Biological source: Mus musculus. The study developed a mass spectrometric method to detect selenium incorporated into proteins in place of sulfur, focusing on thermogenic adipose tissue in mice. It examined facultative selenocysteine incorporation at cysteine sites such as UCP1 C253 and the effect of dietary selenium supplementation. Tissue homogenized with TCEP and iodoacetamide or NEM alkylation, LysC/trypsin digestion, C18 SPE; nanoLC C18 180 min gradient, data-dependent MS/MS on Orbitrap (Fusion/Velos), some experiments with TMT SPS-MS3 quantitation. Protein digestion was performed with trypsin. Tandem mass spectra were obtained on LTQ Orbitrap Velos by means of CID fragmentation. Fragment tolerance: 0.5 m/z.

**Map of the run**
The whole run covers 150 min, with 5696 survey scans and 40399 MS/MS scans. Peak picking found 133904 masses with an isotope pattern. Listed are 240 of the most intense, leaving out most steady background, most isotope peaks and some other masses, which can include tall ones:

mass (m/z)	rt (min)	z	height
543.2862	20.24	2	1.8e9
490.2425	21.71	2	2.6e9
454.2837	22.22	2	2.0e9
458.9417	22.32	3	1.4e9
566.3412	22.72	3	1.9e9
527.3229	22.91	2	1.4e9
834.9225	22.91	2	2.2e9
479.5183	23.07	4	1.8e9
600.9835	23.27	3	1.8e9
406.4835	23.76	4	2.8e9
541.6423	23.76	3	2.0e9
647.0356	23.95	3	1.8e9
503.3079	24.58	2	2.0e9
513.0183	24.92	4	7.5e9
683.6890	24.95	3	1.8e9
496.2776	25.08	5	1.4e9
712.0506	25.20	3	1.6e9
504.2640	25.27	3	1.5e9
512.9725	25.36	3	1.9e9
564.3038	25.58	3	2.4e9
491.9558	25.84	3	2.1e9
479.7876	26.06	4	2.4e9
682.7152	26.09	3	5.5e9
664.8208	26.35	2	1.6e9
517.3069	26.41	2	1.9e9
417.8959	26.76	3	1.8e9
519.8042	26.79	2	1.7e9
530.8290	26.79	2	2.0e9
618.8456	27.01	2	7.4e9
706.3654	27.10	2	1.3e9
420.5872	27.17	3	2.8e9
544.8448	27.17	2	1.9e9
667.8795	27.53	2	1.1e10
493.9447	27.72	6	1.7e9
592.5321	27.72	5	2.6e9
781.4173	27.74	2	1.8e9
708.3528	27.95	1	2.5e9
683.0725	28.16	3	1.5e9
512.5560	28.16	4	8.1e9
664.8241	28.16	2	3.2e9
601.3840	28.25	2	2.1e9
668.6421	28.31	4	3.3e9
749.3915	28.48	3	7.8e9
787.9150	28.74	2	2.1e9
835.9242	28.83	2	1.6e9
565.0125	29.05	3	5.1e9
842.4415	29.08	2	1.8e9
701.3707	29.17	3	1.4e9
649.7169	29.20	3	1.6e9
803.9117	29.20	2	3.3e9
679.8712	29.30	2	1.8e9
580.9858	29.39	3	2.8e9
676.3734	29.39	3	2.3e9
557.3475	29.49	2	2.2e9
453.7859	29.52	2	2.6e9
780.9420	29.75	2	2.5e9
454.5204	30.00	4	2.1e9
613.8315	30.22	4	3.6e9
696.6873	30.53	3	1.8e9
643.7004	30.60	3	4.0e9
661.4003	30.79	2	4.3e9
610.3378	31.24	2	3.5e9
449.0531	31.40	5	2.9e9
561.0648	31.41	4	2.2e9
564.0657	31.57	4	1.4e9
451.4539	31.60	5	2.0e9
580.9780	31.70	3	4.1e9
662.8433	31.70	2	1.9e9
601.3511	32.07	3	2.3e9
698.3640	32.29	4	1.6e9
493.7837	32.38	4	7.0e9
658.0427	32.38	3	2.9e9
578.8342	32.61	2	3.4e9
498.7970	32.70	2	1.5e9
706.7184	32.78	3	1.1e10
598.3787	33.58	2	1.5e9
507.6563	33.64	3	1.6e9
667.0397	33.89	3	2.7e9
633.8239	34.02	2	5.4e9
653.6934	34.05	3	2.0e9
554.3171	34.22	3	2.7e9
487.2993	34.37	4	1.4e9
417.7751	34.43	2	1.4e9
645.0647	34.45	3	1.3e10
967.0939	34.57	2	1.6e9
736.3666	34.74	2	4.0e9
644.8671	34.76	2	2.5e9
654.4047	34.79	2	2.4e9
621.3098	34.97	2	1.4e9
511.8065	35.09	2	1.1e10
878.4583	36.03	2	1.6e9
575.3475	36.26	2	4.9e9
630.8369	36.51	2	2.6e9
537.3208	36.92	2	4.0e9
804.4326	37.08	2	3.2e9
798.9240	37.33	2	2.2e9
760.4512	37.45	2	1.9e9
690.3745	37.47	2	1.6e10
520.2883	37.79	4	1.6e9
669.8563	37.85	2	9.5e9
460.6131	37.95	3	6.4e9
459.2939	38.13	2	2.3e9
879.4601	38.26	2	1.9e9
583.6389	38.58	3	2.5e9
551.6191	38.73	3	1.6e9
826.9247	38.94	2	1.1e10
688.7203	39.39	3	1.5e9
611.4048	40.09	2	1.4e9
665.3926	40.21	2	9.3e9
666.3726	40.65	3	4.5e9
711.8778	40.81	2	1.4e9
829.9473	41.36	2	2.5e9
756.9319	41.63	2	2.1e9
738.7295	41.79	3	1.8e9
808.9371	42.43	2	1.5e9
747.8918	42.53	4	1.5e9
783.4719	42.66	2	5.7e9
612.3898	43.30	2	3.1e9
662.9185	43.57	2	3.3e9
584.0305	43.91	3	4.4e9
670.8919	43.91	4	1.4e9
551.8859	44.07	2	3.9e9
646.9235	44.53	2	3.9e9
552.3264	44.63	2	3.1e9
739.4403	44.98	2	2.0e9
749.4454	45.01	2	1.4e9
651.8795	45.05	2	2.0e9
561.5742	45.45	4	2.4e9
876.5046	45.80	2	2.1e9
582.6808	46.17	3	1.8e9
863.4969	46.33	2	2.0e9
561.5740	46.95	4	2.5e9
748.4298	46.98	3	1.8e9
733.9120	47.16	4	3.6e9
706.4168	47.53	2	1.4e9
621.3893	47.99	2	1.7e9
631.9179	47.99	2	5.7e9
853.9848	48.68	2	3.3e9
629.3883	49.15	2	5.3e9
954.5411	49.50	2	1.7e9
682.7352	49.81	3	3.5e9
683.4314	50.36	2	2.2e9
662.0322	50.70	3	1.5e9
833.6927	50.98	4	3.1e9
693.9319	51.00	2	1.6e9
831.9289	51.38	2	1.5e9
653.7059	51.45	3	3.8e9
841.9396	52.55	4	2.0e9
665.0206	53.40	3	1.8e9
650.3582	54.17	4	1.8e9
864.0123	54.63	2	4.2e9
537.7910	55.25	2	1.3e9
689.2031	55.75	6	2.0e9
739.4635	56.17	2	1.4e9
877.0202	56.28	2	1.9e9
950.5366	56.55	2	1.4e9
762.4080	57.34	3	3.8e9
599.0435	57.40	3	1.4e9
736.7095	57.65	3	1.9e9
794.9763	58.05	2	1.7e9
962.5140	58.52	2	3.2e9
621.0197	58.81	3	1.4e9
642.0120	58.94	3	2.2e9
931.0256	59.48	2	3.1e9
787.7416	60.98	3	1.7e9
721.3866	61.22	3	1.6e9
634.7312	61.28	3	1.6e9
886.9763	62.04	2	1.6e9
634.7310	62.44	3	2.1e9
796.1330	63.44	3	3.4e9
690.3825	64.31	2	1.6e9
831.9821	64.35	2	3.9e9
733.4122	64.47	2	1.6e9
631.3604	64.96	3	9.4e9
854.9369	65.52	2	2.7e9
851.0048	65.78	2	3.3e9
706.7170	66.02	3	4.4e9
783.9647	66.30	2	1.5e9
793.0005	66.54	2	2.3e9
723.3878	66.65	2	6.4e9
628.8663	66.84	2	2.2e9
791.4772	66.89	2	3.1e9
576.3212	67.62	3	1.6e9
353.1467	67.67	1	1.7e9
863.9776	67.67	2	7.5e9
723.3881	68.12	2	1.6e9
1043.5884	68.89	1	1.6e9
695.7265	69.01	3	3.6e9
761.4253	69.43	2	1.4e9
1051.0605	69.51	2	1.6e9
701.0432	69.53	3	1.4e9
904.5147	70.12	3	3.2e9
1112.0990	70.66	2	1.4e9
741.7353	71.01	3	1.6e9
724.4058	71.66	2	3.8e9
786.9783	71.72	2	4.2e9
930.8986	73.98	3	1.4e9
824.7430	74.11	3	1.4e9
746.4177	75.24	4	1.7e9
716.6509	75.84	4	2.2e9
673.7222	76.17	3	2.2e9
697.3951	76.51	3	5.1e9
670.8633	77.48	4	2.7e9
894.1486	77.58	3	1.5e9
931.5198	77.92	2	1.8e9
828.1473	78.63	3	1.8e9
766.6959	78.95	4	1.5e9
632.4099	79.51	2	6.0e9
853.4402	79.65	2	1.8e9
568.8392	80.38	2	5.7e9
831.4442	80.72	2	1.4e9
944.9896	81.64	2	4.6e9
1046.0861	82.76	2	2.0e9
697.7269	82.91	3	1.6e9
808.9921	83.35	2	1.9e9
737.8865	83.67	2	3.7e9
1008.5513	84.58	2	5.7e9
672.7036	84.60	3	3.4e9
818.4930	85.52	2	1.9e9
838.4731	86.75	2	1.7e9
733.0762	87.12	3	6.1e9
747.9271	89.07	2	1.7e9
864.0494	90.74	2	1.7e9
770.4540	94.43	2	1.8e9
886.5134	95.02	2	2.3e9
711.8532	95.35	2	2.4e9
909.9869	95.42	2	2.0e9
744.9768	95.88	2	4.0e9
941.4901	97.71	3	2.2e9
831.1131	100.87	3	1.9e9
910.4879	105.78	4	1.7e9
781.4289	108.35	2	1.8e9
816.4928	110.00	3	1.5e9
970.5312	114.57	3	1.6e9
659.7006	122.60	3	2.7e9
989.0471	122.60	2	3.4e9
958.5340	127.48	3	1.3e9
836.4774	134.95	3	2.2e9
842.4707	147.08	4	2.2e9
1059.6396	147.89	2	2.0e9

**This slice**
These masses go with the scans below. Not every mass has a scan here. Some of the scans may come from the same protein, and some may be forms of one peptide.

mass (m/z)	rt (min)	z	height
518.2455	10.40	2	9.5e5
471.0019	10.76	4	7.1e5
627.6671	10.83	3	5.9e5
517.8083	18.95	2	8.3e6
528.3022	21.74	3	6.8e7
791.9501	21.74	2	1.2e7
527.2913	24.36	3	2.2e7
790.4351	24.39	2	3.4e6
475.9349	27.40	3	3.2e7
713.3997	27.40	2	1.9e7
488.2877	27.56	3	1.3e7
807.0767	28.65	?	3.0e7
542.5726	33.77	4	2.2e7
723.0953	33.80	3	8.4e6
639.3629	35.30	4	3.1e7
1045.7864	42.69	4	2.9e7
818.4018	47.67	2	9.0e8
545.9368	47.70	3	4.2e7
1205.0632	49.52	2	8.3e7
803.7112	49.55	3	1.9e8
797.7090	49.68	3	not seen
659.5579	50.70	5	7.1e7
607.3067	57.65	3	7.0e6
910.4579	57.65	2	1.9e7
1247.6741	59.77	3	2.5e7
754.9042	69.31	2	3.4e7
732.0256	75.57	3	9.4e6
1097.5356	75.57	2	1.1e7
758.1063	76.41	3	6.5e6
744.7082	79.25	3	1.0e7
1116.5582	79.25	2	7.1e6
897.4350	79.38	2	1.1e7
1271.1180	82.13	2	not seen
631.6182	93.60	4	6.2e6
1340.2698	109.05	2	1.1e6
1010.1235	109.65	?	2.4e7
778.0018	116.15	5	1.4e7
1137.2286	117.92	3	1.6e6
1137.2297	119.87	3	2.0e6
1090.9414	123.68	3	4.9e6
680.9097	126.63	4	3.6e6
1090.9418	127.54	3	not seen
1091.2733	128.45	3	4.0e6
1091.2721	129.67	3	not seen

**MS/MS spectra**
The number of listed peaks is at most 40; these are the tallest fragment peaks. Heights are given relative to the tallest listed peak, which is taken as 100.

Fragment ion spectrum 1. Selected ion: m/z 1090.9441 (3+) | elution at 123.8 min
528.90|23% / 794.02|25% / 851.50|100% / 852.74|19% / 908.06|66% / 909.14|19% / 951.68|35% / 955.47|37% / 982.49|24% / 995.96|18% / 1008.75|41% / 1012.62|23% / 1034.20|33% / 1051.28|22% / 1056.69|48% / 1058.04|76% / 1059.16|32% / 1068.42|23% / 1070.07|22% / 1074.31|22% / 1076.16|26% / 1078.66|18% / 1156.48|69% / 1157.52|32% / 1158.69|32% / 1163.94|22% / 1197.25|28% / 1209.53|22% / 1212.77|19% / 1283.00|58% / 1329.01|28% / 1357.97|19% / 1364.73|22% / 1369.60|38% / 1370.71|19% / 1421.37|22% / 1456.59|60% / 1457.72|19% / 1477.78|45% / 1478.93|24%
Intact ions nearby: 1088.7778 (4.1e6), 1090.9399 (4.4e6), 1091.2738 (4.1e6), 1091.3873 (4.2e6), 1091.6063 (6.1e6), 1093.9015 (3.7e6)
Proposed peptides:
1. [TMT6plex]-K[TMT6plex]LAALTPGFTGADISNVC[Nethylmaleimide]NEAALIAAR	99%
Protein: Mitochondrial inner membrane m-AAA protease component AFG3L1 (Afg3l1, Q920A7)
Matched peaks:
851.50  b13(2+)
1058.04  b17(2+)
1156.48  y10
908.06  b14(2+)
1456.59  y13
1056.69  b6
1477.78  b24(2+)
1008.75  b16(2+)
1369.60  y12
955.47  b5
951.68  b15(2+)
1157.52  y10 iso1
1329.01  b21(2+)
794.02  b12(2+)
528.90  b6(2+)
1364.73  b22(2+)
1421.37  b23(2+)
1457.72  y13 iso1
1370.71  y12 iso1
1357.97  b9

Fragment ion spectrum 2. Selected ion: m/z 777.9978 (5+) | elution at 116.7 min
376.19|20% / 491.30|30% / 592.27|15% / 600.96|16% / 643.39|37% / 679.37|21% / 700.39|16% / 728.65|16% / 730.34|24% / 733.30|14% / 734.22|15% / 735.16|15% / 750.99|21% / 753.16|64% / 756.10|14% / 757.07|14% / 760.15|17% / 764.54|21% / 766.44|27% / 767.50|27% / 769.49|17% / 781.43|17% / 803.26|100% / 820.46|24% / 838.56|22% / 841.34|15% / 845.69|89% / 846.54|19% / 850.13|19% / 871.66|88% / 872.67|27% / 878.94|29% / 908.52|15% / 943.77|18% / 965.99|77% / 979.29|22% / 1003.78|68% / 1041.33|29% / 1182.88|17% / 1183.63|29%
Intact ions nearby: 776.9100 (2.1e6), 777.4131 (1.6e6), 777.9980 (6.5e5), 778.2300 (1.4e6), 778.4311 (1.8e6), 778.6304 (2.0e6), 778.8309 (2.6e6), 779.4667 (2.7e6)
Proposed peptides: unknown

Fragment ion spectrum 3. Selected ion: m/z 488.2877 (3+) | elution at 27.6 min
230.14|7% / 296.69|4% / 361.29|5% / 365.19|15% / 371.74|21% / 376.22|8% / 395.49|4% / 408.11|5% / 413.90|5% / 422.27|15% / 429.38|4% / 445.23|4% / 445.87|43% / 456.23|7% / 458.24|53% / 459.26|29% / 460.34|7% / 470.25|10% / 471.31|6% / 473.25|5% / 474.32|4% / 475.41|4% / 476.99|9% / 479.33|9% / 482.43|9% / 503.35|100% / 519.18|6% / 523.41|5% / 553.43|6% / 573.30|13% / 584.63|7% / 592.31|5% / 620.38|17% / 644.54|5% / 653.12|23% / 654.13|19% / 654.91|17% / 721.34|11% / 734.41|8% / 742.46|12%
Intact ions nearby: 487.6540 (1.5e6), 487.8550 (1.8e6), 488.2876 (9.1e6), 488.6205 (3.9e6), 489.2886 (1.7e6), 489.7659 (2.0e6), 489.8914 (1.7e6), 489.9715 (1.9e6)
Proposed peptides:
1. [TMT6plex]-LDDRNPFK[TMT6plex]	99%
Protein: WASH complex subunit 4 (Washc4, Q3UMB9)
Matched peaks:
503.35  y6(2+)
458.24  b2
445.87  y5(2+)
620.38  y3
422.27  b5(2+)
365.19  b4(2+)
573.30  b3
482.43  prec-H2O(3+)
376.22  y1
734.41  y4
523.41  y2

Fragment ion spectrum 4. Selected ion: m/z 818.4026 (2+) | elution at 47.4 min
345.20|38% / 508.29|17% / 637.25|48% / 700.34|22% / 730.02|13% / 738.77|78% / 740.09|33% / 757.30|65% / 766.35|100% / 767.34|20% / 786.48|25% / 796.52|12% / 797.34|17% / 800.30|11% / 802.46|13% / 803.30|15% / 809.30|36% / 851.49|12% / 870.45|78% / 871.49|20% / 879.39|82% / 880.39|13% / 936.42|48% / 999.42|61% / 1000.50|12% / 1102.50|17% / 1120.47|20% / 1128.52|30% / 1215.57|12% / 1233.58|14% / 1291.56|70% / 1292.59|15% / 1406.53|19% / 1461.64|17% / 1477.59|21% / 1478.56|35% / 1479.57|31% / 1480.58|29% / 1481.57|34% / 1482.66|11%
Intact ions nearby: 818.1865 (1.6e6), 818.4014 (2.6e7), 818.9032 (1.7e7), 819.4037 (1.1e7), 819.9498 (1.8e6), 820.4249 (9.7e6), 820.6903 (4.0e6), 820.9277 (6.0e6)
Proposed peptides:
1. [TMT6plex]-DYEEIGPSIC[Nethylmaleimide]R	99%
Protein: Actin-related protein 3 (Actr3, Q99JY9)
Matched peaks:
766.35  b4
879.39  b5
870.45  y7
1291.56  y10
757.30  y6
999.42  y8
936.42  b6
637.25  b3
345.20  b1
809.30  prec-H2O(2+)
1128.52  y9
700.34  y5
1120.47  b8
871.49  y7 iso1
767.34  b4 iso1
508.29  b2
1461.64  b10
1102.50  b8-H2O
1292.59  y10 iso1
1233.58  b9
880.39  b5 iso1
1215.57  b9-H2O
1000.50  y8 iso1

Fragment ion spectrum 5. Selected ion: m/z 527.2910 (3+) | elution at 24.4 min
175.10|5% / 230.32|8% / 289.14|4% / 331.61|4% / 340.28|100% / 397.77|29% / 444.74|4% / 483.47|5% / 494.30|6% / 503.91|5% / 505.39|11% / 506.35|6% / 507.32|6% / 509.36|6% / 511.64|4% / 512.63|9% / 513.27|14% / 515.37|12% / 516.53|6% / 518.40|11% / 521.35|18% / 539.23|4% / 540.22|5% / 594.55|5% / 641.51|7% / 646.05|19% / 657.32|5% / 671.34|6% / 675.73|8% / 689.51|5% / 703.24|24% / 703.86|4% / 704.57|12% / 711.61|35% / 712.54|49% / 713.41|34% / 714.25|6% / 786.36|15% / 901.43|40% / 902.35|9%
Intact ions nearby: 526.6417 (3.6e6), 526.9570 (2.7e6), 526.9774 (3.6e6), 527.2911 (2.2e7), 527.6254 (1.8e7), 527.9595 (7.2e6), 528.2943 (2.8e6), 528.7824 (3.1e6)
Proposed peptides:
1. [TMT6plex]-YTYEDFK[TMT6plex]R	99%
Protein: Receptor-type tyrosine-protein phosphatase eta (Ptprj, Q64455)
Matched peaks:
340.28  y3(2+)
901.43  b5
397.77  y4(2+)
703.24  b7(2+)
521.35  prec-H2O(3+)
786.36  b4
515.37  y2-NH3
902.35  b5 iso1
494.30  b2
594.55  y7(2+)
175.10  y1
657.32  b3

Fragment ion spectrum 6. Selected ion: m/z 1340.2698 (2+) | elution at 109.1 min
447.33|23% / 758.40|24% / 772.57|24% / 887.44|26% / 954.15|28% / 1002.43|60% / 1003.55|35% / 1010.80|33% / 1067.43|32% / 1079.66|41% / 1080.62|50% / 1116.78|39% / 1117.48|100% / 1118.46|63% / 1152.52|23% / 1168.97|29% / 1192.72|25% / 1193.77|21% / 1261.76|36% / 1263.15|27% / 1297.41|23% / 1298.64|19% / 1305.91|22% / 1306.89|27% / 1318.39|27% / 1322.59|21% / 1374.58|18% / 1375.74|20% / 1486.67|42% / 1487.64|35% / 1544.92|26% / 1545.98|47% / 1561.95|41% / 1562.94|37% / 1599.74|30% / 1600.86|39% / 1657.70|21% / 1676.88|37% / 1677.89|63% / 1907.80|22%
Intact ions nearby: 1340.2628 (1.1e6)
Proposed peptides:
1. [TMT6plex]-ISQAEEDDQQLLGHLLLVAK[TMT6plex] via the M+1 peak	65%
2. [TMT6plex]-ISQAEEDDQQ[Deamidated]LLGHLLLVAK[TMT6plex]	20%
3. [TMT6plex]-ISQAEEDDQ[Deamidated]QLLGHLLLVAK[TMT6plex]	10%
The 1 Da shift has two readings: isotope or deamidation.
Protein: Adenosine 5'-monophosphoramidase HINT2 (Hint2, Q9D0S9)
Matched peaks, assuming the first:
1117.48  b8
1118.46  b8 iso1
1002.43  b7
1486.67  b11
1079.66  y8
1561.95  y12
1116.78  b18(2+)
1562.94  y12 iso1
1676.88  y13
1487.64  b11 iso1
1003.55  b7 iso1
1599.74  b12
1168.97  y19(2+)
954.15  b15(2+)
887.44  b6
1544.92  y12-NH3
1192.72  y9
758.40  b5
772.57  y5
447.33  y2
1305.91  y10
1193.77  y9 iso1

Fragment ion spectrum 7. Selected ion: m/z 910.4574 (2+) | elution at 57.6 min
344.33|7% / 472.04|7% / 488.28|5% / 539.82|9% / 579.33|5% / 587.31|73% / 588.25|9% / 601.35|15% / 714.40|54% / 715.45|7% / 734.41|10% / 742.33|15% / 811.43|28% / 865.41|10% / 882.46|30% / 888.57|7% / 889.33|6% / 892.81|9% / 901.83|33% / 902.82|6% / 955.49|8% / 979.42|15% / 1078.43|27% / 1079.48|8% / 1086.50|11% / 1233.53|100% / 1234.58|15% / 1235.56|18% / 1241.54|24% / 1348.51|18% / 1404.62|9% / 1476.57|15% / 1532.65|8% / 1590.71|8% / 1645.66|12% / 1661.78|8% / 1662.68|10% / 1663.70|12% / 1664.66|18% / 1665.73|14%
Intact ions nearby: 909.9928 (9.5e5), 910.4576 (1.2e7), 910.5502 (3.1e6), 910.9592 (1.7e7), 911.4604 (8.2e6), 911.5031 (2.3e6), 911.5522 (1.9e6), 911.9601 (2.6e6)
Proposed peptides:
1. [TMT6plex]-NQDFMNVYYQIR	99%
Protein: Exocyst complex component 7 (Exoc7, O35250)
Matched peaks:
1233.53  y9
587.31  b3
901.83  prec-H2O(2+)
1078.43  b7
1241.54  b8
1348.51  y10
742.33  y5
1476.57  y11
979.42  b6
1234.58  y9 iso1
1645.66  b11
1086.50  y8
734.41  b4
865.41  b5
1404.62  b9
588.25  b3 iso1
955.49  y7
1079.48  b7 iso1
1532.65  b10
344.33  b1
472.04  b2
579.33  y4

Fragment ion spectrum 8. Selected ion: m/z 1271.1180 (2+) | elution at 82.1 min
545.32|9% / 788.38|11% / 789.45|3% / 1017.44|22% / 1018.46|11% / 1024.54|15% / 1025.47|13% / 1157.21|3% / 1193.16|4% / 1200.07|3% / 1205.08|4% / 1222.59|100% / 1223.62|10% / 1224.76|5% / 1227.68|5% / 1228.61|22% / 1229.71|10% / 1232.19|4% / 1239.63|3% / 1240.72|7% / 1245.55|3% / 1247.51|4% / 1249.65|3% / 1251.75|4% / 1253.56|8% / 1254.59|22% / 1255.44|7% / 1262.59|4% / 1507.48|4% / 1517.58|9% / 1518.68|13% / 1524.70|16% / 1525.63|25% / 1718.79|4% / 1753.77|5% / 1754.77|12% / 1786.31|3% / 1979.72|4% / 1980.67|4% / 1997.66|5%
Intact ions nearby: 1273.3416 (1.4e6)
Proposed peptides:
1. [TMT6plex]-ISDQDNDGTLNDAELNFFQR	90%
Protein: Mitochondrial Rho GTPase 1 (Rhot1, Q8BG51)
Matched peaks:
1017.44  b7
1524.70  y13
1024.54  y8
1018.46  b7 iso1
788.38  b5
545.32  b3
1517.58  b12
1253.56  y10
1753.77  y15
1980.67  y17-NH3 iso1
1979.72  y17-NH3
789.45  b5 iso1

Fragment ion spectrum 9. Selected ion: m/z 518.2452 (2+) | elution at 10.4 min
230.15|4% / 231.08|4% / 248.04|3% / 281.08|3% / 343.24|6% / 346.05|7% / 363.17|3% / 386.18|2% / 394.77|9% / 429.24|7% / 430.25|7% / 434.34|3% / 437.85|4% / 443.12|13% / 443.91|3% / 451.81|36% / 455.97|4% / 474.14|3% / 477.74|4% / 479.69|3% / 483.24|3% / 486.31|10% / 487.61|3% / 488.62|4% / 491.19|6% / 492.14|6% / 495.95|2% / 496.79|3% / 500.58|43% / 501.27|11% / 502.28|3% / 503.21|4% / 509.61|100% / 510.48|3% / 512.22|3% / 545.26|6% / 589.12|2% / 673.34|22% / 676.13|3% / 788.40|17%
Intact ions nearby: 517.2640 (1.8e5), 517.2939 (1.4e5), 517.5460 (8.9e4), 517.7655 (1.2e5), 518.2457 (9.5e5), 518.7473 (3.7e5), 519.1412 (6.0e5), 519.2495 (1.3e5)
Compared with scan 8, this peptide measures about 1505.75 Da lighter. The peaks in common include scan 8's b3 and b5. Moved by the same mass: that scan's y15 to 248.04 (y2 here).
Proposed peptides:
1. [TMT6plex]-ISDQDND	99%
Protein: Mitochondrial Rho GTPase 1 (Rhot1, Q8BG51)
Matched peaks:
509.61  prec-H2O(2+)
673.34  b4
788.40  b5
430.25  b2
346.05  y3-NH3
343.24  b1
545.26  b3
491.19  y4
230.15  y2-H2O
474.14  y4-NH3
363.17  y3
248.04  y2
589.12  y5-NH3

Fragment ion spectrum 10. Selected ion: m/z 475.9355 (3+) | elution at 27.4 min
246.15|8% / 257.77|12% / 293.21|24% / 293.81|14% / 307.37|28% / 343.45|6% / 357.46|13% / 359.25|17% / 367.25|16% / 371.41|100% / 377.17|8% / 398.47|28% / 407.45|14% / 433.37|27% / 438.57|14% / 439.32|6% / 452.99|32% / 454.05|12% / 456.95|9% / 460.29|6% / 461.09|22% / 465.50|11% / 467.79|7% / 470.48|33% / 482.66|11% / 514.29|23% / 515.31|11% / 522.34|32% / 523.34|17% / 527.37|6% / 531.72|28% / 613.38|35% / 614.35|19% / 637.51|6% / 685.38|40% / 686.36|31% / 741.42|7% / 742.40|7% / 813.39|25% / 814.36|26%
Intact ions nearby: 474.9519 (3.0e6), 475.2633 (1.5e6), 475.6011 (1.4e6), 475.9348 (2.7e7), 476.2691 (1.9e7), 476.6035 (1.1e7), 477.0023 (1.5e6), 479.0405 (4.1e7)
Proposed peptides:
1. [TMT6plex]-HFVQYYLAR	99%
Protein: Mitochondrial inner membrane m-AAA protease component AFG3L1 (Afg3l1, Q920A7)
Matched peaks:
371.41  b4(2+)
685.38  y5
613.38  b3
522.34  y4
452.99  b5(2+)
307.37  b3(2+)
813.39  y6
514.29  b2
359.25  y3
367.25  b1
407.45  y6(2+)
257.77  b2(2+)
456.95  y7(2+)
246.15  y2
741.42  b4
343.45  y5(2+)

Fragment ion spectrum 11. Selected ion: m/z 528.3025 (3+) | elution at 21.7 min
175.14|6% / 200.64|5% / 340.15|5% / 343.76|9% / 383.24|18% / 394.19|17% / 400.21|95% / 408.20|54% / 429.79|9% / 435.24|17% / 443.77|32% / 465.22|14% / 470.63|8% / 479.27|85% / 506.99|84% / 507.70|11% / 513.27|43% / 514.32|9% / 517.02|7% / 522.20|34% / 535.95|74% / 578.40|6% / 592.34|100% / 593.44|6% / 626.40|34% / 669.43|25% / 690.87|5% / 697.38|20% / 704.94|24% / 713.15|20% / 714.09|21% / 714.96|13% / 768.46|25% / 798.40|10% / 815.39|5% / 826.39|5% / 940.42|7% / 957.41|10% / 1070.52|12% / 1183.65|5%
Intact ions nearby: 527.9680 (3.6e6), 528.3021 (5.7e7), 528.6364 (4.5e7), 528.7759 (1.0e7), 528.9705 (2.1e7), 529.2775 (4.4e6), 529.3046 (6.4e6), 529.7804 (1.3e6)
Proposed peptides:
1. [TMT6plex]-REGGGEAALLPGAR	99%
Protein: Induced myeloid leukemia cell differentiation protein Mcl-1 homolog (Mcl1, P97287)
Matched peaks:
592.34  b10(2+)
400.21  y4
479.27  b8(2+)
535.95  b9(2+)
408.20  b6(2+)
513.27  y5
626.40  y6
522.20  prec-H2O(3+)
443.77  b7(2+)
768.46  y8
669.43  b12(2+)
704.94  b13(2+)
697.38  y7
383.24  y4-NH3
1070.52  b9
957.41  b8
798.40  b6-NH3
514.32  y5 iso1
343.76  b5(2+)
940.42  b8-NH3
175.14  y1
1183.65  b10
200.64  y4(2+)
340.15  y7-H2O(2+)
815.39  b6

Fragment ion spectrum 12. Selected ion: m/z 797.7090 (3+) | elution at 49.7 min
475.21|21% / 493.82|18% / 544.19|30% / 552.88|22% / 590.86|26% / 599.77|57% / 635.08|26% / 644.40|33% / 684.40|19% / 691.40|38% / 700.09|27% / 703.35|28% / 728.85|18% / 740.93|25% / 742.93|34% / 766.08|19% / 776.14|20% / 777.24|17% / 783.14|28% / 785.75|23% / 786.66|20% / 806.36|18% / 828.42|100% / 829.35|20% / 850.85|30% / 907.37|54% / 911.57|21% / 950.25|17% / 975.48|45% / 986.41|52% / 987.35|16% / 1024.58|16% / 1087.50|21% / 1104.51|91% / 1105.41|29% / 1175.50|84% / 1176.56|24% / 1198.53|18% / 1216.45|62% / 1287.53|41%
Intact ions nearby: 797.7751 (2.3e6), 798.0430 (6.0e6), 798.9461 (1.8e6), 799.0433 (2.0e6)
Proposed peptides: unknown

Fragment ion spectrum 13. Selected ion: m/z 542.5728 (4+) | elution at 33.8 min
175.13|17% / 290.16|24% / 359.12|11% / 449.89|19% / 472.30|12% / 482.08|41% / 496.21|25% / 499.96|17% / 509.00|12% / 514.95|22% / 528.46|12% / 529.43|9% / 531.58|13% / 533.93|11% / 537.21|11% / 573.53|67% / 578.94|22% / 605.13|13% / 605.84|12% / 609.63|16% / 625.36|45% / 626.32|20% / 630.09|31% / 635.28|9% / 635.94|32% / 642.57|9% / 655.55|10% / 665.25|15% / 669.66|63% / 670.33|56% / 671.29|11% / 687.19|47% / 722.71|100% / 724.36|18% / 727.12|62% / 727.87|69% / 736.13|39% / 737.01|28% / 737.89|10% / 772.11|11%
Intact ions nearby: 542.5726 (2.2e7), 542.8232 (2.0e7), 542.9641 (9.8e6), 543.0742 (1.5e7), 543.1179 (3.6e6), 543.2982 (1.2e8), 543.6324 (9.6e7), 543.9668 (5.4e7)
Proposed peptides:
1. [TMT6plex]-K[TMT6plex]GLSTAEINAVEAIHR	99%
Protein: Suppressor of tumorigenicity 7 protein-like (St7l, Q8K4P7)
Matched peaks:
722.71  b10(2+)
573.53  b7(2+)
687.19  b9(2+)
625.36  y5
630.09  b8(2+)
496.21  y4
626.32  y5 iso1
724.36  y6
175.13  y1
665.25  b15(3+)
509.00  b6(2+) or y14(3+)
772.11  b11(2+)

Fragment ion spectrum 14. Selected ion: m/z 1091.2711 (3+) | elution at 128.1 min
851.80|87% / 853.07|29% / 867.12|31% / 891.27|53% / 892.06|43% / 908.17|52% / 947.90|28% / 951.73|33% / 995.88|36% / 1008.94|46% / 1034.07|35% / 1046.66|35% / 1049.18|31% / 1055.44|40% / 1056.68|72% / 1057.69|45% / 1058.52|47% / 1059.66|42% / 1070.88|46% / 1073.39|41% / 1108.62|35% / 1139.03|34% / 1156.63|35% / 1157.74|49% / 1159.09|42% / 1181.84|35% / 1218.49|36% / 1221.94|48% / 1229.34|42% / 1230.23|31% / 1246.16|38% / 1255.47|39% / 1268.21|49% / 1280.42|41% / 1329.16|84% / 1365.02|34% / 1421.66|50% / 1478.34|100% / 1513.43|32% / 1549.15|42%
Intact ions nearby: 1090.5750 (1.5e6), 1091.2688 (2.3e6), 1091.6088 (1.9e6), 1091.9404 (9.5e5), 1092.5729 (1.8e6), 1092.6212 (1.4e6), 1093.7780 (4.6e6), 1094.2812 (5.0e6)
Compared with scan 1, the neutral mass is about 0.98 Da heavier. The peaks in common include scan 1's b6, b13(2+), b14(2+), b15(2+), b16(2+), b17(2+), b23(2+) and y10.
Proposed peptides:
1. [TMT6plex]-K[TMT6plex]LAALTPGFTGADISN[Deamidated]VC[Nethylmaleimide]NEAALIAAR	85%
Protein: Mitochondrial inner membrane m-AAA protease component AFG3L1 (Afg3l1, Q920A7)
Matched peaks:
1478.34  b24(2+)
851.80  b13(2+)
1056.68  b6
908.17  b14(2+)
1421.66  b23(2+)
1058.52  b17(2+)
1008.94  b16(2+)
1057.69  b6 iso1
1159.09  y22(2+)
1255.47  y11
1108.62  y21(2+)
1156.63  y10
951.73  b15(2+)

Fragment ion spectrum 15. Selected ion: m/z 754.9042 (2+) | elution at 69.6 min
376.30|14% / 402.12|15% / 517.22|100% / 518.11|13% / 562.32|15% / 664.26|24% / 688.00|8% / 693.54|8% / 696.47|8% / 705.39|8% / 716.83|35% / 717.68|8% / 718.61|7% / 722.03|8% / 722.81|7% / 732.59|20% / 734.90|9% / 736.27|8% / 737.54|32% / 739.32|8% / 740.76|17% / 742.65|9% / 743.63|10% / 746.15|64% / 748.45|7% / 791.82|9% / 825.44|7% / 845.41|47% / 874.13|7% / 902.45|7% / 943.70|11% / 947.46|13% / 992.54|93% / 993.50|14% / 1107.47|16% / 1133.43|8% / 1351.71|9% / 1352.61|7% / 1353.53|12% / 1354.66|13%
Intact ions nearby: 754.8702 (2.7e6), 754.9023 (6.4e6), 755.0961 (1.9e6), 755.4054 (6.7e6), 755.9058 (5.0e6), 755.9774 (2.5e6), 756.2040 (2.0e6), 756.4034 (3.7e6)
Proposed peptides:
1. [TMT6plex]-GDDFPWWK[TMT6plex]	99%
Protein: Mitochondrial inner membrane m-AAA protease component AFG3L1 (Afg3l1, Q920A7)
Matched peaks:
517.22  b3
992.54  y5
746.15  prec-H2O(2+)
845.41  y4
664.26  b4
1107.47  y6
562.32  y2
402.12  b2
376.30  y1
993.50  y5 iso1
947.46  b6
518.11  b3 iso1
1133.43  b7
748.45  y3

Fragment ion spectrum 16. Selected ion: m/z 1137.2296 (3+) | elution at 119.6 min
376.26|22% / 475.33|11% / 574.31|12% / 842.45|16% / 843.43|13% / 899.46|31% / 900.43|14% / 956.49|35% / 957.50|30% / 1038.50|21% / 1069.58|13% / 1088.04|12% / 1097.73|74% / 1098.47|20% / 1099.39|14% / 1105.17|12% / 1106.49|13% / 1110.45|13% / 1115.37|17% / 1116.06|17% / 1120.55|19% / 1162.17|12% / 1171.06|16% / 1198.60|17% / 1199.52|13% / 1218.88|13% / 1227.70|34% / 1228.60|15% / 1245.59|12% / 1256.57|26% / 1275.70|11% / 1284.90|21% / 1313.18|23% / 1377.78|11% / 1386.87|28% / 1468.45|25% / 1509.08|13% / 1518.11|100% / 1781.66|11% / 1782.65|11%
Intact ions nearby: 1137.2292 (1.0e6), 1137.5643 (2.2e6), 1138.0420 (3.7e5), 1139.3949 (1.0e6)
Proposed peptides:
1. [TMT6plex]-NETPFSTSEDSDLETETVELGGGFYVK[TMT6plex]	90%
Protein: Gene model 561, (NCBI) (Smim26, Q3V460)
Matched peaks:
1518.11  b26(2+)
1097.73  b18-H2O(2+)
956.49  y7
1227.70  b20(2+)
899.46  y6
1386.87  b24(2+)
1256.57  b21(2+)
1468.45  b25(2+)
1313.18  b23(2+)
376.26  y1
1284.90  b22(2+)
1198.60  y9
1171.06  b19(2+)
842.45  y5
900.43  y6 iso1
1069.58  y8
1199.52  y9 iso1
1106.49  b18(2+)
1162.17  b19-H2O(2+)
574.31  b3
1782.65  b14 iso1
1377.78  b24-H2O(2+)
475.33  y2
1275.70  b22-H2O(2+)
1781.66  b14

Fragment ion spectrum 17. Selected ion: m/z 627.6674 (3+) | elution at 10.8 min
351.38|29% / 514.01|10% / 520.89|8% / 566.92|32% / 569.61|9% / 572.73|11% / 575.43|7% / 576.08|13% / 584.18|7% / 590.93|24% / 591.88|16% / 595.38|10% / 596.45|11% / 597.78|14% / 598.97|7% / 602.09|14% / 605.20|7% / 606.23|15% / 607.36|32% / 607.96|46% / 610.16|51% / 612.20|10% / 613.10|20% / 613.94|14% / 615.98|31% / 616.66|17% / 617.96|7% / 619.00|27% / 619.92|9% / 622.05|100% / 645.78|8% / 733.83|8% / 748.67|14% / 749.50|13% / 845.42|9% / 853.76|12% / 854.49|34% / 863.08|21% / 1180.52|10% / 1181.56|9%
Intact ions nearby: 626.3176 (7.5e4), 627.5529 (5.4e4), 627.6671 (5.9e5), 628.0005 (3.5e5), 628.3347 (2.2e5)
Proposed peptides:
1. [TMT6plex]-RFSEGTSADREIQR	90%
Protein: 26S proteasome regulatory subunit 10B (Psmc6, P62334)
Matched peaks:
622.05  prec-H2O(3+)
566.92  y10(2+)
351.38  y5(2+)
590.93  b9(2+)
748.67  y13(2+)
853.76  b13(2+)
1180.52  b9
845.42  b13-NH3(2+) or b13-H2O(2+)
1181.56  b9 iso1
733.83  b11(2+)

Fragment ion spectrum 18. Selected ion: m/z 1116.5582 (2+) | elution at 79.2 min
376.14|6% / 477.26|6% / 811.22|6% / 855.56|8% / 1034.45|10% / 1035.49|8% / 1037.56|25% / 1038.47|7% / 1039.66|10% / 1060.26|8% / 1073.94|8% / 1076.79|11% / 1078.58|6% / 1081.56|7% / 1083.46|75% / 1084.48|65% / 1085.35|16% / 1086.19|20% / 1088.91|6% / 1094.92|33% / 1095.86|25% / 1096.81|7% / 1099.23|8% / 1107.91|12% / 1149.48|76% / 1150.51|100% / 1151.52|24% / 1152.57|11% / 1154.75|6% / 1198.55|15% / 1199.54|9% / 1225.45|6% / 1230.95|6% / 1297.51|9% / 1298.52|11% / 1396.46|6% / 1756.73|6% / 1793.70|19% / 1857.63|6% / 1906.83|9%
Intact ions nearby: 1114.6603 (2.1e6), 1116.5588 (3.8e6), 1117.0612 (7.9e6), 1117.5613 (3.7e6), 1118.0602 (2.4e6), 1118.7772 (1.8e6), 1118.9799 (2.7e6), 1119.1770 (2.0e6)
Proposed peptides:
1. [Acetyl]-AGRLPAC[Nethylmaleimide]VVDC[Nethylmaleimide]GTGYTK[TMT6plex]	99%
Protein: Actin-related protein 3 (Actr3, Q99JY9)
Matched peaks:
1149.48  b10
1083.46  y7
1084.48  y7 iso1
1198.55  y8
1034.45  b9
1297.51  y9
1199.54  y8 iso1
1060.26  y16(2+)
1035.49  b9 iso1
855.56  y6
477.26  y2
376.14  y1

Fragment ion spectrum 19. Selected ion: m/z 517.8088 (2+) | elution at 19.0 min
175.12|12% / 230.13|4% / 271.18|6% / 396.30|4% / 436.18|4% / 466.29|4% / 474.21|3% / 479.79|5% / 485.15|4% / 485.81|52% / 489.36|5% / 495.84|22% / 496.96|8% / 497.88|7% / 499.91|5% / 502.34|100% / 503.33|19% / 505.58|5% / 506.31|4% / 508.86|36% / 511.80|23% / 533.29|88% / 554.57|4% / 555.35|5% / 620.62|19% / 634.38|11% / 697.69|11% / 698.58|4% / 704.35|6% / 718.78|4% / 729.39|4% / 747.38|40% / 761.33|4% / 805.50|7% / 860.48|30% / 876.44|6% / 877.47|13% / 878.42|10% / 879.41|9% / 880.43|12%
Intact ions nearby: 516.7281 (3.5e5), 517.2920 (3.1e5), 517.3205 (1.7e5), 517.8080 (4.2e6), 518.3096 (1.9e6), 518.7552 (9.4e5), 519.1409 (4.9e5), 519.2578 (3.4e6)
Proposed peptides:
1. [TMT6plex]-TSDTIIR	80%
Protein: Protein YIPF3 (Yipf3, Q3UDR8), if the peptide is right
Matched peaks:
502.34  y4
533.29  b3
747.38  b5
508.86  prec-H2O(2+)
860.48  b6
503.33  y4 iso1
175.12  y1
634.38  b4
704.35  y6
271.18  y2-NH3
729.39  b5-H2O

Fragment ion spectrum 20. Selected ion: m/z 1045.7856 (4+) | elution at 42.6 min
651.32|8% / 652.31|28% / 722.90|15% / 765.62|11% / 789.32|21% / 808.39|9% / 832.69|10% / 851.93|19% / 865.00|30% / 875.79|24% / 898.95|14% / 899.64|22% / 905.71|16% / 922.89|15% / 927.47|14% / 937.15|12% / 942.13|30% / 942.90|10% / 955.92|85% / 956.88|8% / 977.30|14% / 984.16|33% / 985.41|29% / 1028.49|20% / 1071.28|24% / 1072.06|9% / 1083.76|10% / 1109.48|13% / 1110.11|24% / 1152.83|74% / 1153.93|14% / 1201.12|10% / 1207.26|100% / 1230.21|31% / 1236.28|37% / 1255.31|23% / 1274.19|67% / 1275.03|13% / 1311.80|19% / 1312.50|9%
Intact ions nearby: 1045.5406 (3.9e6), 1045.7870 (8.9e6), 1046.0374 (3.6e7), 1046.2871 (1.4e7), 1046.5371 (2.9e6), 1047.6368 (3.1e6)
Proposed peptides:
1. [TMT6plex]-K[TMT6plex]K[TMT6plex]SPATPQAK[TMT6plex]PDGAAGMAAEEEEDEYSGGLC[Nethylmaleimide] via the M+1 peak	98%
Protein: Gamma-soluble NSF attachment protein (Napg, Q9CWZ7)
Matched peaks:
1207.26  b26(3+)
1152.83  b25(3+)
1274.19  b29(3+)
1236.28  b27(3+)
985.41  b21(3+)
875.79  b18(3+)
1255.31  b28(3+)
789.32  b15(3+)
1028.49  b22(3+)
1311.80  b30(3+)
1083.76  b12(2+)
808.39  b16(3+)
651.32  b6(2+)

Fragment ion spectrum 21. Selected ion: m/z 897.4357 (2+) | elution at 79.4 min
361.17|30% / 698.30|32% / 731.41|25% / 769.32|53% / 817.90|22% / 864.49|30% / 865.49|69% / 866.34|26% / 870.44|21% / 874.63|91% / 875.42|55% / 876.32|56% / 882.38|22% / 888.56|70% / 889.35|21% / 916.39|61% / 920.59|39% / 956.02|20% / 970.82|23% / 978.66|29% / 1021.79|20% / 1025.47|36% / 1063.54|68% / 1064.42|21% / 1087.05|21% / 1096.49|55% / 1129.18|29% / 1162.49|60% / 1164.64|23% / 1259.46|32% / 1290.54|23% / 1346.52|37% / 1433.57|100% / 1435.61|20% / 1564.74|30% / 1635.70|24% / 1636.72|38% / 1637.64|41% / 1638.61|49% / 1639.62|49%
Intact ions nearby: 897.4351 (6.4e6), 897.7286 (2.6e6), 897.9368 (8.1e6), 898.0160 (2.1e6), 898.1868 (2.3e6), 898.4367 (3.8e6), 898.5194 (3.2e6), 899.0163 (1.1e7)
Proposed peptides:
1. [TMT6plex]-MSSYAFFVQTC[Nethylmaleimide]R	99%
Protein: High mobility group protein B1 (Hmgb1, P63158) (or a close relative)
Matched peaks:
1433.57  y11
888.56  prec-H2O(2+)
1063.54  b7
916.39  b6
1162.49  b8
1096.49  y8
769.32  b5
1346.52  y10
1025.47  y7
698.30  b4
1259.46  y9
361.17  b1
731.41  y5
1290.54  b9
1064.42  b7 iso1

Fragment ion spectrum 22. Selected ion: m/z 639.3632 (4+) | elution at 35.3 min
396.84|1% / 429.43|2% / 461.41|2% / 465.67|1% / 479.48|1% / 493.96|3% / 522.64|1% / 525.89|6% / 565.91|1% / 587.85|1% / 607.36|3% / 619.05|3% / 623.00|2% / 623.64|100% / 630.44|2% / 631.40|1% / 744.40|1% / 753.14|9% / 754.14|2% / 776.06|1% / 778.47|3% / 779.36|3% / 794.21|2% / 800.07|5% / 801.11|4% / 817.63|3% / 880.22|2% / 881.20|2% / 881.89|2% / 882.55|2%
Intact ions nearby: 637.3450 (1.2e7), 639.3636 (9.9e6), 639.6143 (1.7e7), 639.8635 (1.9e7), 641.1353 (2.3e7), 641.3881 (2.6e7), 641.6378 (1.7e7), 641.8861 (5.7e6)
Proposed peptides:
1. [TMT6plex]-K[TMT6plex]LTELSMQDEELM[Oxidation]K[TMT6plex]R	99%
Protein: Mitochondrial import inner membrane translocase subunit Tim10 (Timm10, P62073)
Matched peaks:
753.14  b9(2+)
525.89  y6(2+)
619.05  y13(3+)
817.63  b10(2+)
881.89  b11(2+)

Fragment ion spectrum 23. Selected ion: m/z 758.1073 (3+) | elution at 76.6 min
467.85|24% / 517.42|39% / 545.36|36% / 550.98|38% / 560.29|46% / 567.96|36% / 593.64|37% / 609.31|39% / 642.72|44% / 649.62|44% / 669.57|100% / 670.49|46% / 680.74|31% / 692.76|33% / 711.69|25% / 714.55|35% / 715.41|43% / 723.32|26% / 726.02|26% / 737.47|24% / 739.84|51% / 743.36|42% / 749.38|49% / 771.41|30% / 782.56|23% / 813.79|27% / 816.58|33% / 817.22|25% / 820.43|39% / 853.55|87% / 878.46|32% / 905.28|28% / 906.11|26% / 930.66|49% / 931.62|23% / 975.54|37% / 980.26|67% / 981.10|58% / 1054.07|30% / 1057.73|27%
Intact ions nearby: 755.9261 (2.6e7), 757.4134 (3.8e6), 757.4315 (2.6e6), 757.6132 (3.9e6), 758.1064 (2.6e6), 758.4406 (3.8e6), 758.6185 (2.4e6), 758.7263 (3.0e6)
Proposed peptides:
1. [TMT6plex]-K[TMT6plex]IFSVTYSLEELQTR	99%
Protein: UDP-glucuronosyltransferase 1A6 (Ugt1a6, Q64435)
Matched peaks:
749.38  b9(2+)
649.62  b7(2+)
517.42  y4
975.54  y8
567.96  b6(2+)
878.46  b11(2+)
813.79  b10(2+)
467.85  b4(2+)

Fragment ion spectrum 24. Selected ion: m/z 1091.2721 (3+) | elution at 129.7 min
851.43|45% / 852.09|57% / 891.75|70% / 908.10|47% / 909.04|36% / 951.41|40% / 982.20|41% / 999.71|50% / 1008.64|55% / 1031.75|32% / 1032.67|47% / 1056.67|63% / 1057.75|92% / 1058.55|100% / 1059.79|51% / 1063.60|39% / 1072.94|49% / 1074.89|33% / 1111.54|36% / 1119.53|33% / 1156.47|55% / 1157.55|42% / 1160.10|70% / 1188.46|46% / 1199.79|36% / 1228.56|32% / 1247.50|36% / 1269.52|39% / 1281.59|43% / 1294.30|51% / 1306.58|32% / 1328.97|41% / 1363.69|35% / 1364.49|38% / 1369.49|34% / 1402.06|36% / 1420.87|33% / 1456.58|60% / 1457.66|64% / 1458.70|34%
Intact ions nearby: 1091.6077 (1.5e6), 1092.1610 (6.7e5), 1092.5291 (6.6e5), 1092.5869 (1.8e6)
Proposed peptides:
1. [TMT6plex]-K[TMT6plex]LAALTPGFTGADISNVC[Nethylmaleimide]NEAALIAAR via the M+1 peak	60%
Protein: Mitochondrial inner membrane m-AAA protease component AFG3L1 (Afg3l1, Q920A7), if the peptide is right
Matched peaks:
1457.66  y13 iso1
1056.67  b6
1456.58  y13
1008.64  b16(2+)
1156.47  y10
908.10  b14(2+)
851.43  b13(2+)
1157.55  y10 iso1
951.41  b15(2+)
1369.49  y12

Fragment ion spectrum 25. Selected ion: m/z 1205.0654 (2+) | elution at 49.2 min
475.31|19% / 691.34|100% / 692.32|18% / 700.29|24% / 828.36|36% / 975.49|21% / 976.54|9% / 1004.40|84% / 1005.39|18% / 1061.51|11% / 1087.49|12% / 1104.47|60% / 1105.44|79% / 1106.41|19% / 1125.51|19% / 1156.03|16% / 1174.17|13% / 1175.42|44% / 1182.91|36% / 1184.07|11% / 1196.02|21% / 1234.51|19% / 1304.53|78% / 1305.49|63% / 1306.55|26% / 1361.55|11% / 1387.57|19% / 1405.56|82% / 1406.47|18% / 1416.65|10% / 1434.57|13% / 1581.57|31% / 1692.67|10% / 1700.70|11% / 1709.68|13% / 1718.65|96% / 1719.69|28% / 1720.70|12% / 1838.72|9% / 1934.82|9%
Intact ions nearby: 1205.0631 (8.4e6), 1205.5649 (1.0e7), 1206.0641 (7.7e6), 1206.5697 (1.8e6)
Proposed peptides:
1. [TMT6plex]-IC[Nethylmaleimide]EQFEAETPTDSEATQR	99%
Protein: Peroxisomal biogenesis factor 19 (Pex19, Q8VCI5)
Matched peaks:
691.34  y6
1718.65  b12
1004.40  y9
1405.56  b9
1105.44  y10
1304.53  b8
1305.49  y12
1104.47  b6
1175.42  b7
828.36  b4
1581.57  y14
1719.69  b12 iso1
1306.55  y12 iso1
700.29  b3
975.49  b5
1196.02  prec-H2O(2+)
1234.51  y11
1106.41  y10 iso1
1387.57  b9-H2O
475.31  y4
692.32  y6 iso1
1406.47  b9 iso1
1005.39  y9 iso1
1434.57  y13
1709.68  y15
1087.49  b6-NH3 or y10-H2O
1700.70  b12-H2O
1692.67  y15-NH3
1416.65  y13-H2O
976.54  b5 iso1
1934.82  b14
1838.72  y16

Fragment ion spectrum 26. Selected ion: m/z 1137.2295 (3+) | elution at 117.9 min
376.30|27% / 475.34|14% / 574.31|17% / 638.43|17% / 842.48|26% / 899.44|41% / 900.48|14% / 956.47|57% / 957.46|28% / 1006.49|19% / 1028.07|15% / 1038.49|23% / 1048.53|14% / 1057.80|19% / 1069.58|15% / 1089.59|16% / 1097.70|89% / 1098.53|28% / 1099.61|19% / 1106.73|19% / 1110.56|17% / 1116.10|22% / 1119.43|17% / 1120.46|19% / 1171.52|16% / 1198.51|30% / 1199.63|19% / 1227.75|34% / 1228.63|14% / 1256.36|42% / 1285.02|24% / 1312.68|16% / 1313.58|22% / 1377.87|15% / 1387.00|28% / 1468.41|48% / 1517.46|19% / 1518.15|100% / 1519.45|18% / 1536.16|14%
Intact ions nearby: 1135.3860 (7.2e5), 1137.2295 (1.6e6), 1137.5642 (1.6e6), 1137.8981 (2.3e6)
Same precursor as scan 16, but 2 min earlier. Shared peaks include scan 16's b26(2+), y1, y2, y5, y6, y7, y8 and y9.
Proposed peptides:
1. [TMT6plex]-NETPFSTSEDSDLETETVELGGGFYVK[TMT6plex]	90%
Protein: Gene model 561, (NCBI) (Smim26, Q3V460)
Matched peaks:
1518.15  b26(2+)
1097.70  b18-H2O(2+)
956.47  y7
1468.41  b25(2+)
1256.36  b21(2+)
899.44  y6
1227.75  b20(2+)
1198.51  y9
1387.00  b24(2+)
957.46  y7 iso1
376.30  y1
842.48  y5
1285.02  b22(2+)
1313.58  b23(2+)
1199.63  y9 iso1
1006.49  b7
1106.73  b18(2+)
574.31  b3
638.43  y3
1171.52  b19(2+)
1069.58  y8
1377.87  b24-H2O(2+)
1028.07  y17-H2O(2+)
475.34  y2
900.48  y6 iso1

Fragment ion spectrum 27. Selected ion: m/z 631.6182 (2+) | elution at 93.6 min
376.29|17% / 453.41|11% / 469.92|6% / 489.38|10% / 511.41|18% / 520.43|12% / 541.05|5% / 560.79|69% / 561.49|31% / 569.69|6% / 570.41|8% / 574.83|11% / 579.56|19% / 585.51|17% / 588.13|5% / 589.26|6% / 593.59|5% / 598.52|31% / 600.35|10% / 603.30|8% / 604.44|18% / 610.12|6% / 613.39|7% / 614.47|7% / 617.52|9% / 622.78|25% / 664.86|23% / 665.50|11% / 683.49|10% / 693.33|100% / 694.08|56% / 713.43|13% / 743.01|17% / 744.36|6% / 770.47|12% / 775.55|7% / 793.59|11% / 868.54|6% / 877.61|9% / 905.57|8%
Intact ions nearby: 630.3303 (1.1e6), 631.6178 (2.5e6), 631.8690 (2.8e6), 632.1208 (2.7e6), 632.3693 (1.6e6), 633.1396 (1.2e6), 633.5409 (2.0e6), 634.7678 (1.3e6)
Proposed peptides: no confident match

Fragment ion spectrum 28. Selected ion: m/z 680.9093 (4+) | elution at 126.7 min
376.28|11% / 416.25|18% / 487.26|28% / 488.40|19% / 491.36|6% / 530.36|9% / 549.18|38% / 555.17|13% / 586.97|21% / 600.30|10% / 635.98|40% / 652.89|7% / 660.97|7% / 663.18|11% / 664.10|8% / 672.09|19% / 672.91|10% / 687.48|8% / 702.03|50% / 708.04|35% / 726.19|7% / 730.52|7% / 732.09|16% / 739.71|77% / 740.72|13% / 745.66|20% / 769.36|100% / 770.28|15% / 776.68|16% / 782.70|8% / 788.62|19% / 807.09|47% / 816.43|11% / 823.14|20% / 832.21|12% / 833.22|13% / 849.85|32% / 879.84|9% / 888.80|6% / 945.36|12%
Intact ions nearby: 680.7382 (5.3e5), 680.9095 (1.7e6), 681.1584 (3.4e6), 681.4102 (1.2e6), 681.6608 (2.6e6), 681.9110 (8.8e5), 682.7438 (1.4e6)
Proposed peptides:
1. [TMT6plex]-LLPLHHLPAQLLSIEESLALQR	99%
Protein: DNA-directed RNA polymerase II subunit GRINL1A (Polr2m, Q6P6I6)
Matched peaks:
769.36  b19(3+)
807.09  b20(3+)
635.98  b15(3+)
708.04  b17(3+)
849.85  b21(3+)
487.26  y4
823.14  b13-H2O(2+)
745.66  b18(3+)
788.62  b12(2+)
416.25  y3
732.09  b11(2+)
555.17  b13(3+)
832.21  b13(2+)
945.36  y8
816.43  y7
600.30  y5
687.48  y6
888.80  b14(2+)

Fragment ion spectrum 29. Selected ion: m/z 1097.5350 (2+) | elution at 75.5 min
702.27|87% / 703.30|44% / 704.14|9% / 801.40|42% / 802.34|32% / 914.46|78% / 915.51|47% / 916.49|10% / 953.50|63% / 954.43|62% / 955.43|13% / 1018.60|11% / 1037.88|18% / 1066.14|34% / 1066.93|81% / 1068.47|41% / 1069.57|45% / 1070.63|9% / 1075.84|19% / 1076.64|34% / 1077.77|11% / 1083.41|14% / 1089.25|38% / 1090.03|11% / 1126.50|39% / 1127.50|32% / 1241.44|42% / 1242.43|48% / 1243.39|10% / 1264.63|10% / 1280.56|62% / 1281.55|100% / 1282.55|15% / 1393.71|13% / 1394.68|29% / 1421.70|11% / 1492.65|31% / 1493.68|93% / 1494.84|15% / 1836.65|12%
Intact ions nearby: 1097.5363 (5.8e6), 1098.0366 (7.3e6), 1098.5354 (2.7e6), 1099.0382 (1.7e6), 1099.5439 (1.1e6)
Proposed peptides:
1. [TMT6plex]-EC[Nethylmaleimide]DVLPDDTVSTLYNR	90%
Protein: Cytosolic 10-formyltetrahydrofolate dehydrogenase (Aldh1l1, Q8R0Y6)
Matched peaks:
702.27  b3
914.46  b5
953.50  y8
1280.56  y11
915.51  b5 iso1
703.30  b3 iso1
1241.44  b8
801.40  b4
1068.47  y9
1126.50  b7
1127.50  b7 iso1
1492.65  y13
1393.71  y12

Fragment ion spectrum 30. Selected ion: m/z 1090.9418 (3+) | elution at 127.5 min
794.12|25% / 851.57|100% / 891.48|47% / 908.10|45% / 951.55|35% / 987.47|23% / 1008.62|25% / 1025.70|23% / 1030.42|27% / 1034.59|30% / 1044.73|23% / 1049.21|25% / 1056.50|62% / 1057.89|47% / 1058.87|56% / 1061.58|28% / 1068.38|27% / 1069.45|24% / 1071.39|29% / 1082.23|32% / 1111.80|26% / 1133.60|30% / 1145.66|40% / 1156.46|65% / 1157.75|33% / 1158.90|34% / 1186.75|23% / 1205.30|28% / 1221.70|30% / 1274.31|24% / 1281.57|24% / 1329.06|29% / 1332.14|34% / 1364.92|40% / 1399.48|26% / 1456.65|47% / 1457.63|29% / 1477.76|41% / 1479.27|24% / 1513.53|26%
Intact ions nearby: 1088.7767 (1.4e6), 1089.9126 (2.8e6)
Same precursor as scan 1, but 4 min later. The peaks in common include that scan's b15(2+), b16(2+), b17(2+), b21(2+), b22(2+), b24(2+), y10 and y13.
Proposed peptides:
1. [TMT6plex]-K[TMT6plex]LAALTPGFTGADISNVC[Nethylmaleimide]NEAALIAAR	90%
Protein: Mitochondrial inner membrane m-AAA protease component AFG3L1 (Afg3l1, Q920A7)
Matched peaks:
851.57  b13(2+)
1156.46  y10
1056.50  b6
1057.89  b17(2+)
1456.65  y13
908.10  b14(2+)
1477.76  b24(2+)
1364.92  b22(2+)
951.55  b15(2+)
1158.90  y22(2+)
1329.06  b21(2+)
1457.63  y13 iso1
1513.53  b25(2+)
1008.62  b16(2+)
1049.21  b17-H2O(2+)
794.12  b12(2+)

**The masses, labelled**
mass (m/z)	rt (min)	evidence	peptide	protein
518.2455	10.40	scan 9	[TMT6plex]-ISDQDND	Rhot1
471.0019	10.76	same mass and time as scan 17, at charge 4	[TMT6plex]-RFSEGTSADREIQR	Psmc6
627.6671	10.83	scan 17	[TMT6plex]-RFSEGTSADREIQR	Psmc6
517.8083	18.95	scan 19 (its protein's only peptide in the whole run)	[TMT6plex]-TSDTIIR (uncertain)	Yipf3, if the peptide is right (rests on one peptide)
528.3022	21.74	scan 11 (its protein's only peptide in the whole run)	[TMT6plex]-REGGGEAALLPGAR	Mcl1 (rests on one peptide)
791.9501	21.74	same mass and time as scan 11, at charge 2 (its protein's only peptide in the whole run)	[TMT6plex]-REGGGEAALLPGAR	Mcl1 (rests on one peptide)
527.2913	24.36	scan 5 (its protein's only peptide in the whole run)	[TMT6plex]-YTYEDFK[TMT6plex]R	Ptprj (rests on one peptide)
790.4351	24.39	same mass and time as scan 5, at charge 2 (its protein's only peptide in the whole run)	[TMT6plex]-YTYEDFK[TMT6plex]R	Ptprj (rests on one peptide)
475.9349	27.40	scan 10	[TMT6plex]-HFVQYYLAR	Afg3l1
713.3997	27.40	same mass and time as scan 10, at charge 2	[TMT6plex]-HFVQYYLAR	Afg3l1
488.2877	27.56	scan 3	[TMT6plex]-LDDRNPFK[TMT6plex]	Washc4
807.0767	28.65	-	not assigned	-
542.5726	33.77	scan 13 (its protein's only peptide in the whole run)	[TMT6plex]-K[TMT6plex]GLSTAEINAVEAIHR	St7l (rests on one peptide)
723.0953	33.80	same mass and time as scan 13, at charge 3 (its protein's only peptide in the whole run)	[TMT6plex]-K[TMT6plex]GLSTAEINAVEAIHR	St7l (rests on one peptide)
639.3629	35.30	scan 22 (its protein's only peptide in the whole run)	[TMT6plex]-K[TMT6plex]LTELSMQDEELM[Oxidation]K[TMT6plex]R	Timm10 (rests on one peptide)
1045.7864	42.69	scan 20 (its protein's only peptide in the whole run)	[TMT6plex]-K[TMT6plex]K[TMT6plex]SPATPQAK[TMT6plex]PDGAAGMAAEEEEDEYSGGLC[Nethylmaleimide] via the M+1 peak	Napg (rests on one peptide)
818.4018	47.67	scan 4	[TMT6plex]-DYEEIGPSIC[Nethylmaleimide]R	Actr3
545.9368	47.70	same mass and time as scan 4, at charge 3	[TMT6plex]-DYEEIGPSIC[Nethylmaleimide]R	Actr3
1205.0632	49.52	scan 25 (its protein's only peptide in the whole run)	[TMT6plex]-IC[Nethylmaleimide]EQFEAETPTDSEATQR	Pex19 (rests on one peptide)
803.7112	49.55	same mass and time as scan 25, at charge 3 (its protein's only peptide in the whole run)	[TMT6plex]-IC[Nethylmaleimide]EQFEAETPTDSEATQR	Pex19 (rests on one peptide)
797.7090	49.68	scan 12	not assigned	-
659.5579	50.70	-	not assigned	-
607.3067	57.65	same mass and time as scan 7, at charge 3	[TMT6plex]-NQDFMNVYYQIR	Exoc7
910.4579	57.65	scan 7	[TMT6plex]-NQDFMNVYYQIR	Exoc7
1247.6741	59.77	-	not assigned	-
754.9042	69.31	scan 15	[TMT6plex]-GDDFPWWK[TMT6plex]	Afg3l1
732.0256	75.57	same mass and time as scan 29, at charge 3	[TMT6plex]-EC[Nethylmaleimide]DVLPDDTVSTLYNR	Aldh1l1
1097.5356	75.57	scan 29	[TMT6plex]-EC[Nethylmaleimide]DVLPDDTVSTLYNR	Aldh1l1
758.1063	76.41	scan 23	[TMT6plex]-K[TMT6plex]IFSVTYSLEELQTR	Ugt1a6
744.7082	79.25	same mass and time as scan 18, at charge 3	[Acetyl]-AGRLPAC[Nethylmaleimide]VVDC[Nethylmaleimide]GTGYTK[TMT6plex]	Actr3
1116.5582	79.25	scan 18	[Acetyl]-AGRLPAC[Nethylmaleimide]VVDC[Nethylmaleimide]GTGYTK[TMT6plex]	Actr3
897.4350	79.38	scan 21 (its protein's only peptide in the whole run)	[TMT6plex]-MSSYAFFVQTC[Nethylmaleimide]R	Hmgb1 (or a close relative) (rests on one peptide)
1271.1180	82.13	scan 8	[TMT6plex]-ISDQDNDGTLNDAELNFFQR	Rhot1
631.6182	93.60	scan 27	not assigned	-
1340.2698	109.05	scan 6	[TMT6plex]-ISQAEEDDQQLLGHLLLVAK[TMT6plex] via the M+1 peak (uncertain)	Hint2
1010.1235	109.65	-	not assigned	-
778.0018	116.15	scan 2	not assigned	-
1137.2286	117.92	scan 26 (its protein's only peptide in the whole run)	[TMT6plex]-NETPFSTSEDSDLETETVELGGGFYVK[TMT6plex]	Smim26 (rests on one peptide)
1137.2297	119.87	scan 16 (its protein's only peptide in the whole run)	[TMT6plex]-NETPFSTSEDSDLETETVELGGGFYVK[TMT6plex]	Smim26 (rests on one peptide)
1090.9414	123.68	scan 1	[TMT6plex]-K[TMT6plex]LAALTPGFTGADISNVC[Nethylmaleimide]NEAALIAAR	Afg3l1
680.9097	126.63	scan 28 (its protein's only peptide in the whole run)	[TMT6plex]-LLPLHHLPAQLLSIEESLALQR	Polr2m (rests on one peptide)
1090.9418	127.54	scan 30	[TMT6plex]-K[TMT6plex]LAALTPGFTGADISNVC[Nethylmaleimide]NEAALIAAR	Afg3l1
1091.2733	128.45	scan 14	[TMT6plex]-K[TMT6plex]LAALTPGFTGADISN[Deamidated]VC[Nethylmaleimide]NEAALIAAR	Afg3l1
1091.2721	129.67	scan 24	[TMT6plex]-K[TMT6plex]LAALTPGFTGADISNVC[Nethylmaleimide]NEAALIAAR via the M+1 peak (uncertain)	Afg3l1, if the peptide is right

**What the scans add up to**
- Scans 1, 10, 14, 15 and 30: 3 peptides of Mitochondrial inner membrane m-AAA protease component AFG3L1 (Afg3l1, Q920A7). These scans cover residues 118-125, 169-177 and 500-526 of its 789 residues. Scan 24 may belong here too.
- Scans 4 and 18: 2 peptides of Actin-related protein 3 (Actr3, Q99JY9). These scans cover residues 2-18 and 399-409 of its 418 residues.
- Scans 8 and 9: 2 peptides of Mitochondrial Rho GTPase 1 (Rhot1, Q8BG51). These scans cover residues 208-227 of its 631 residues.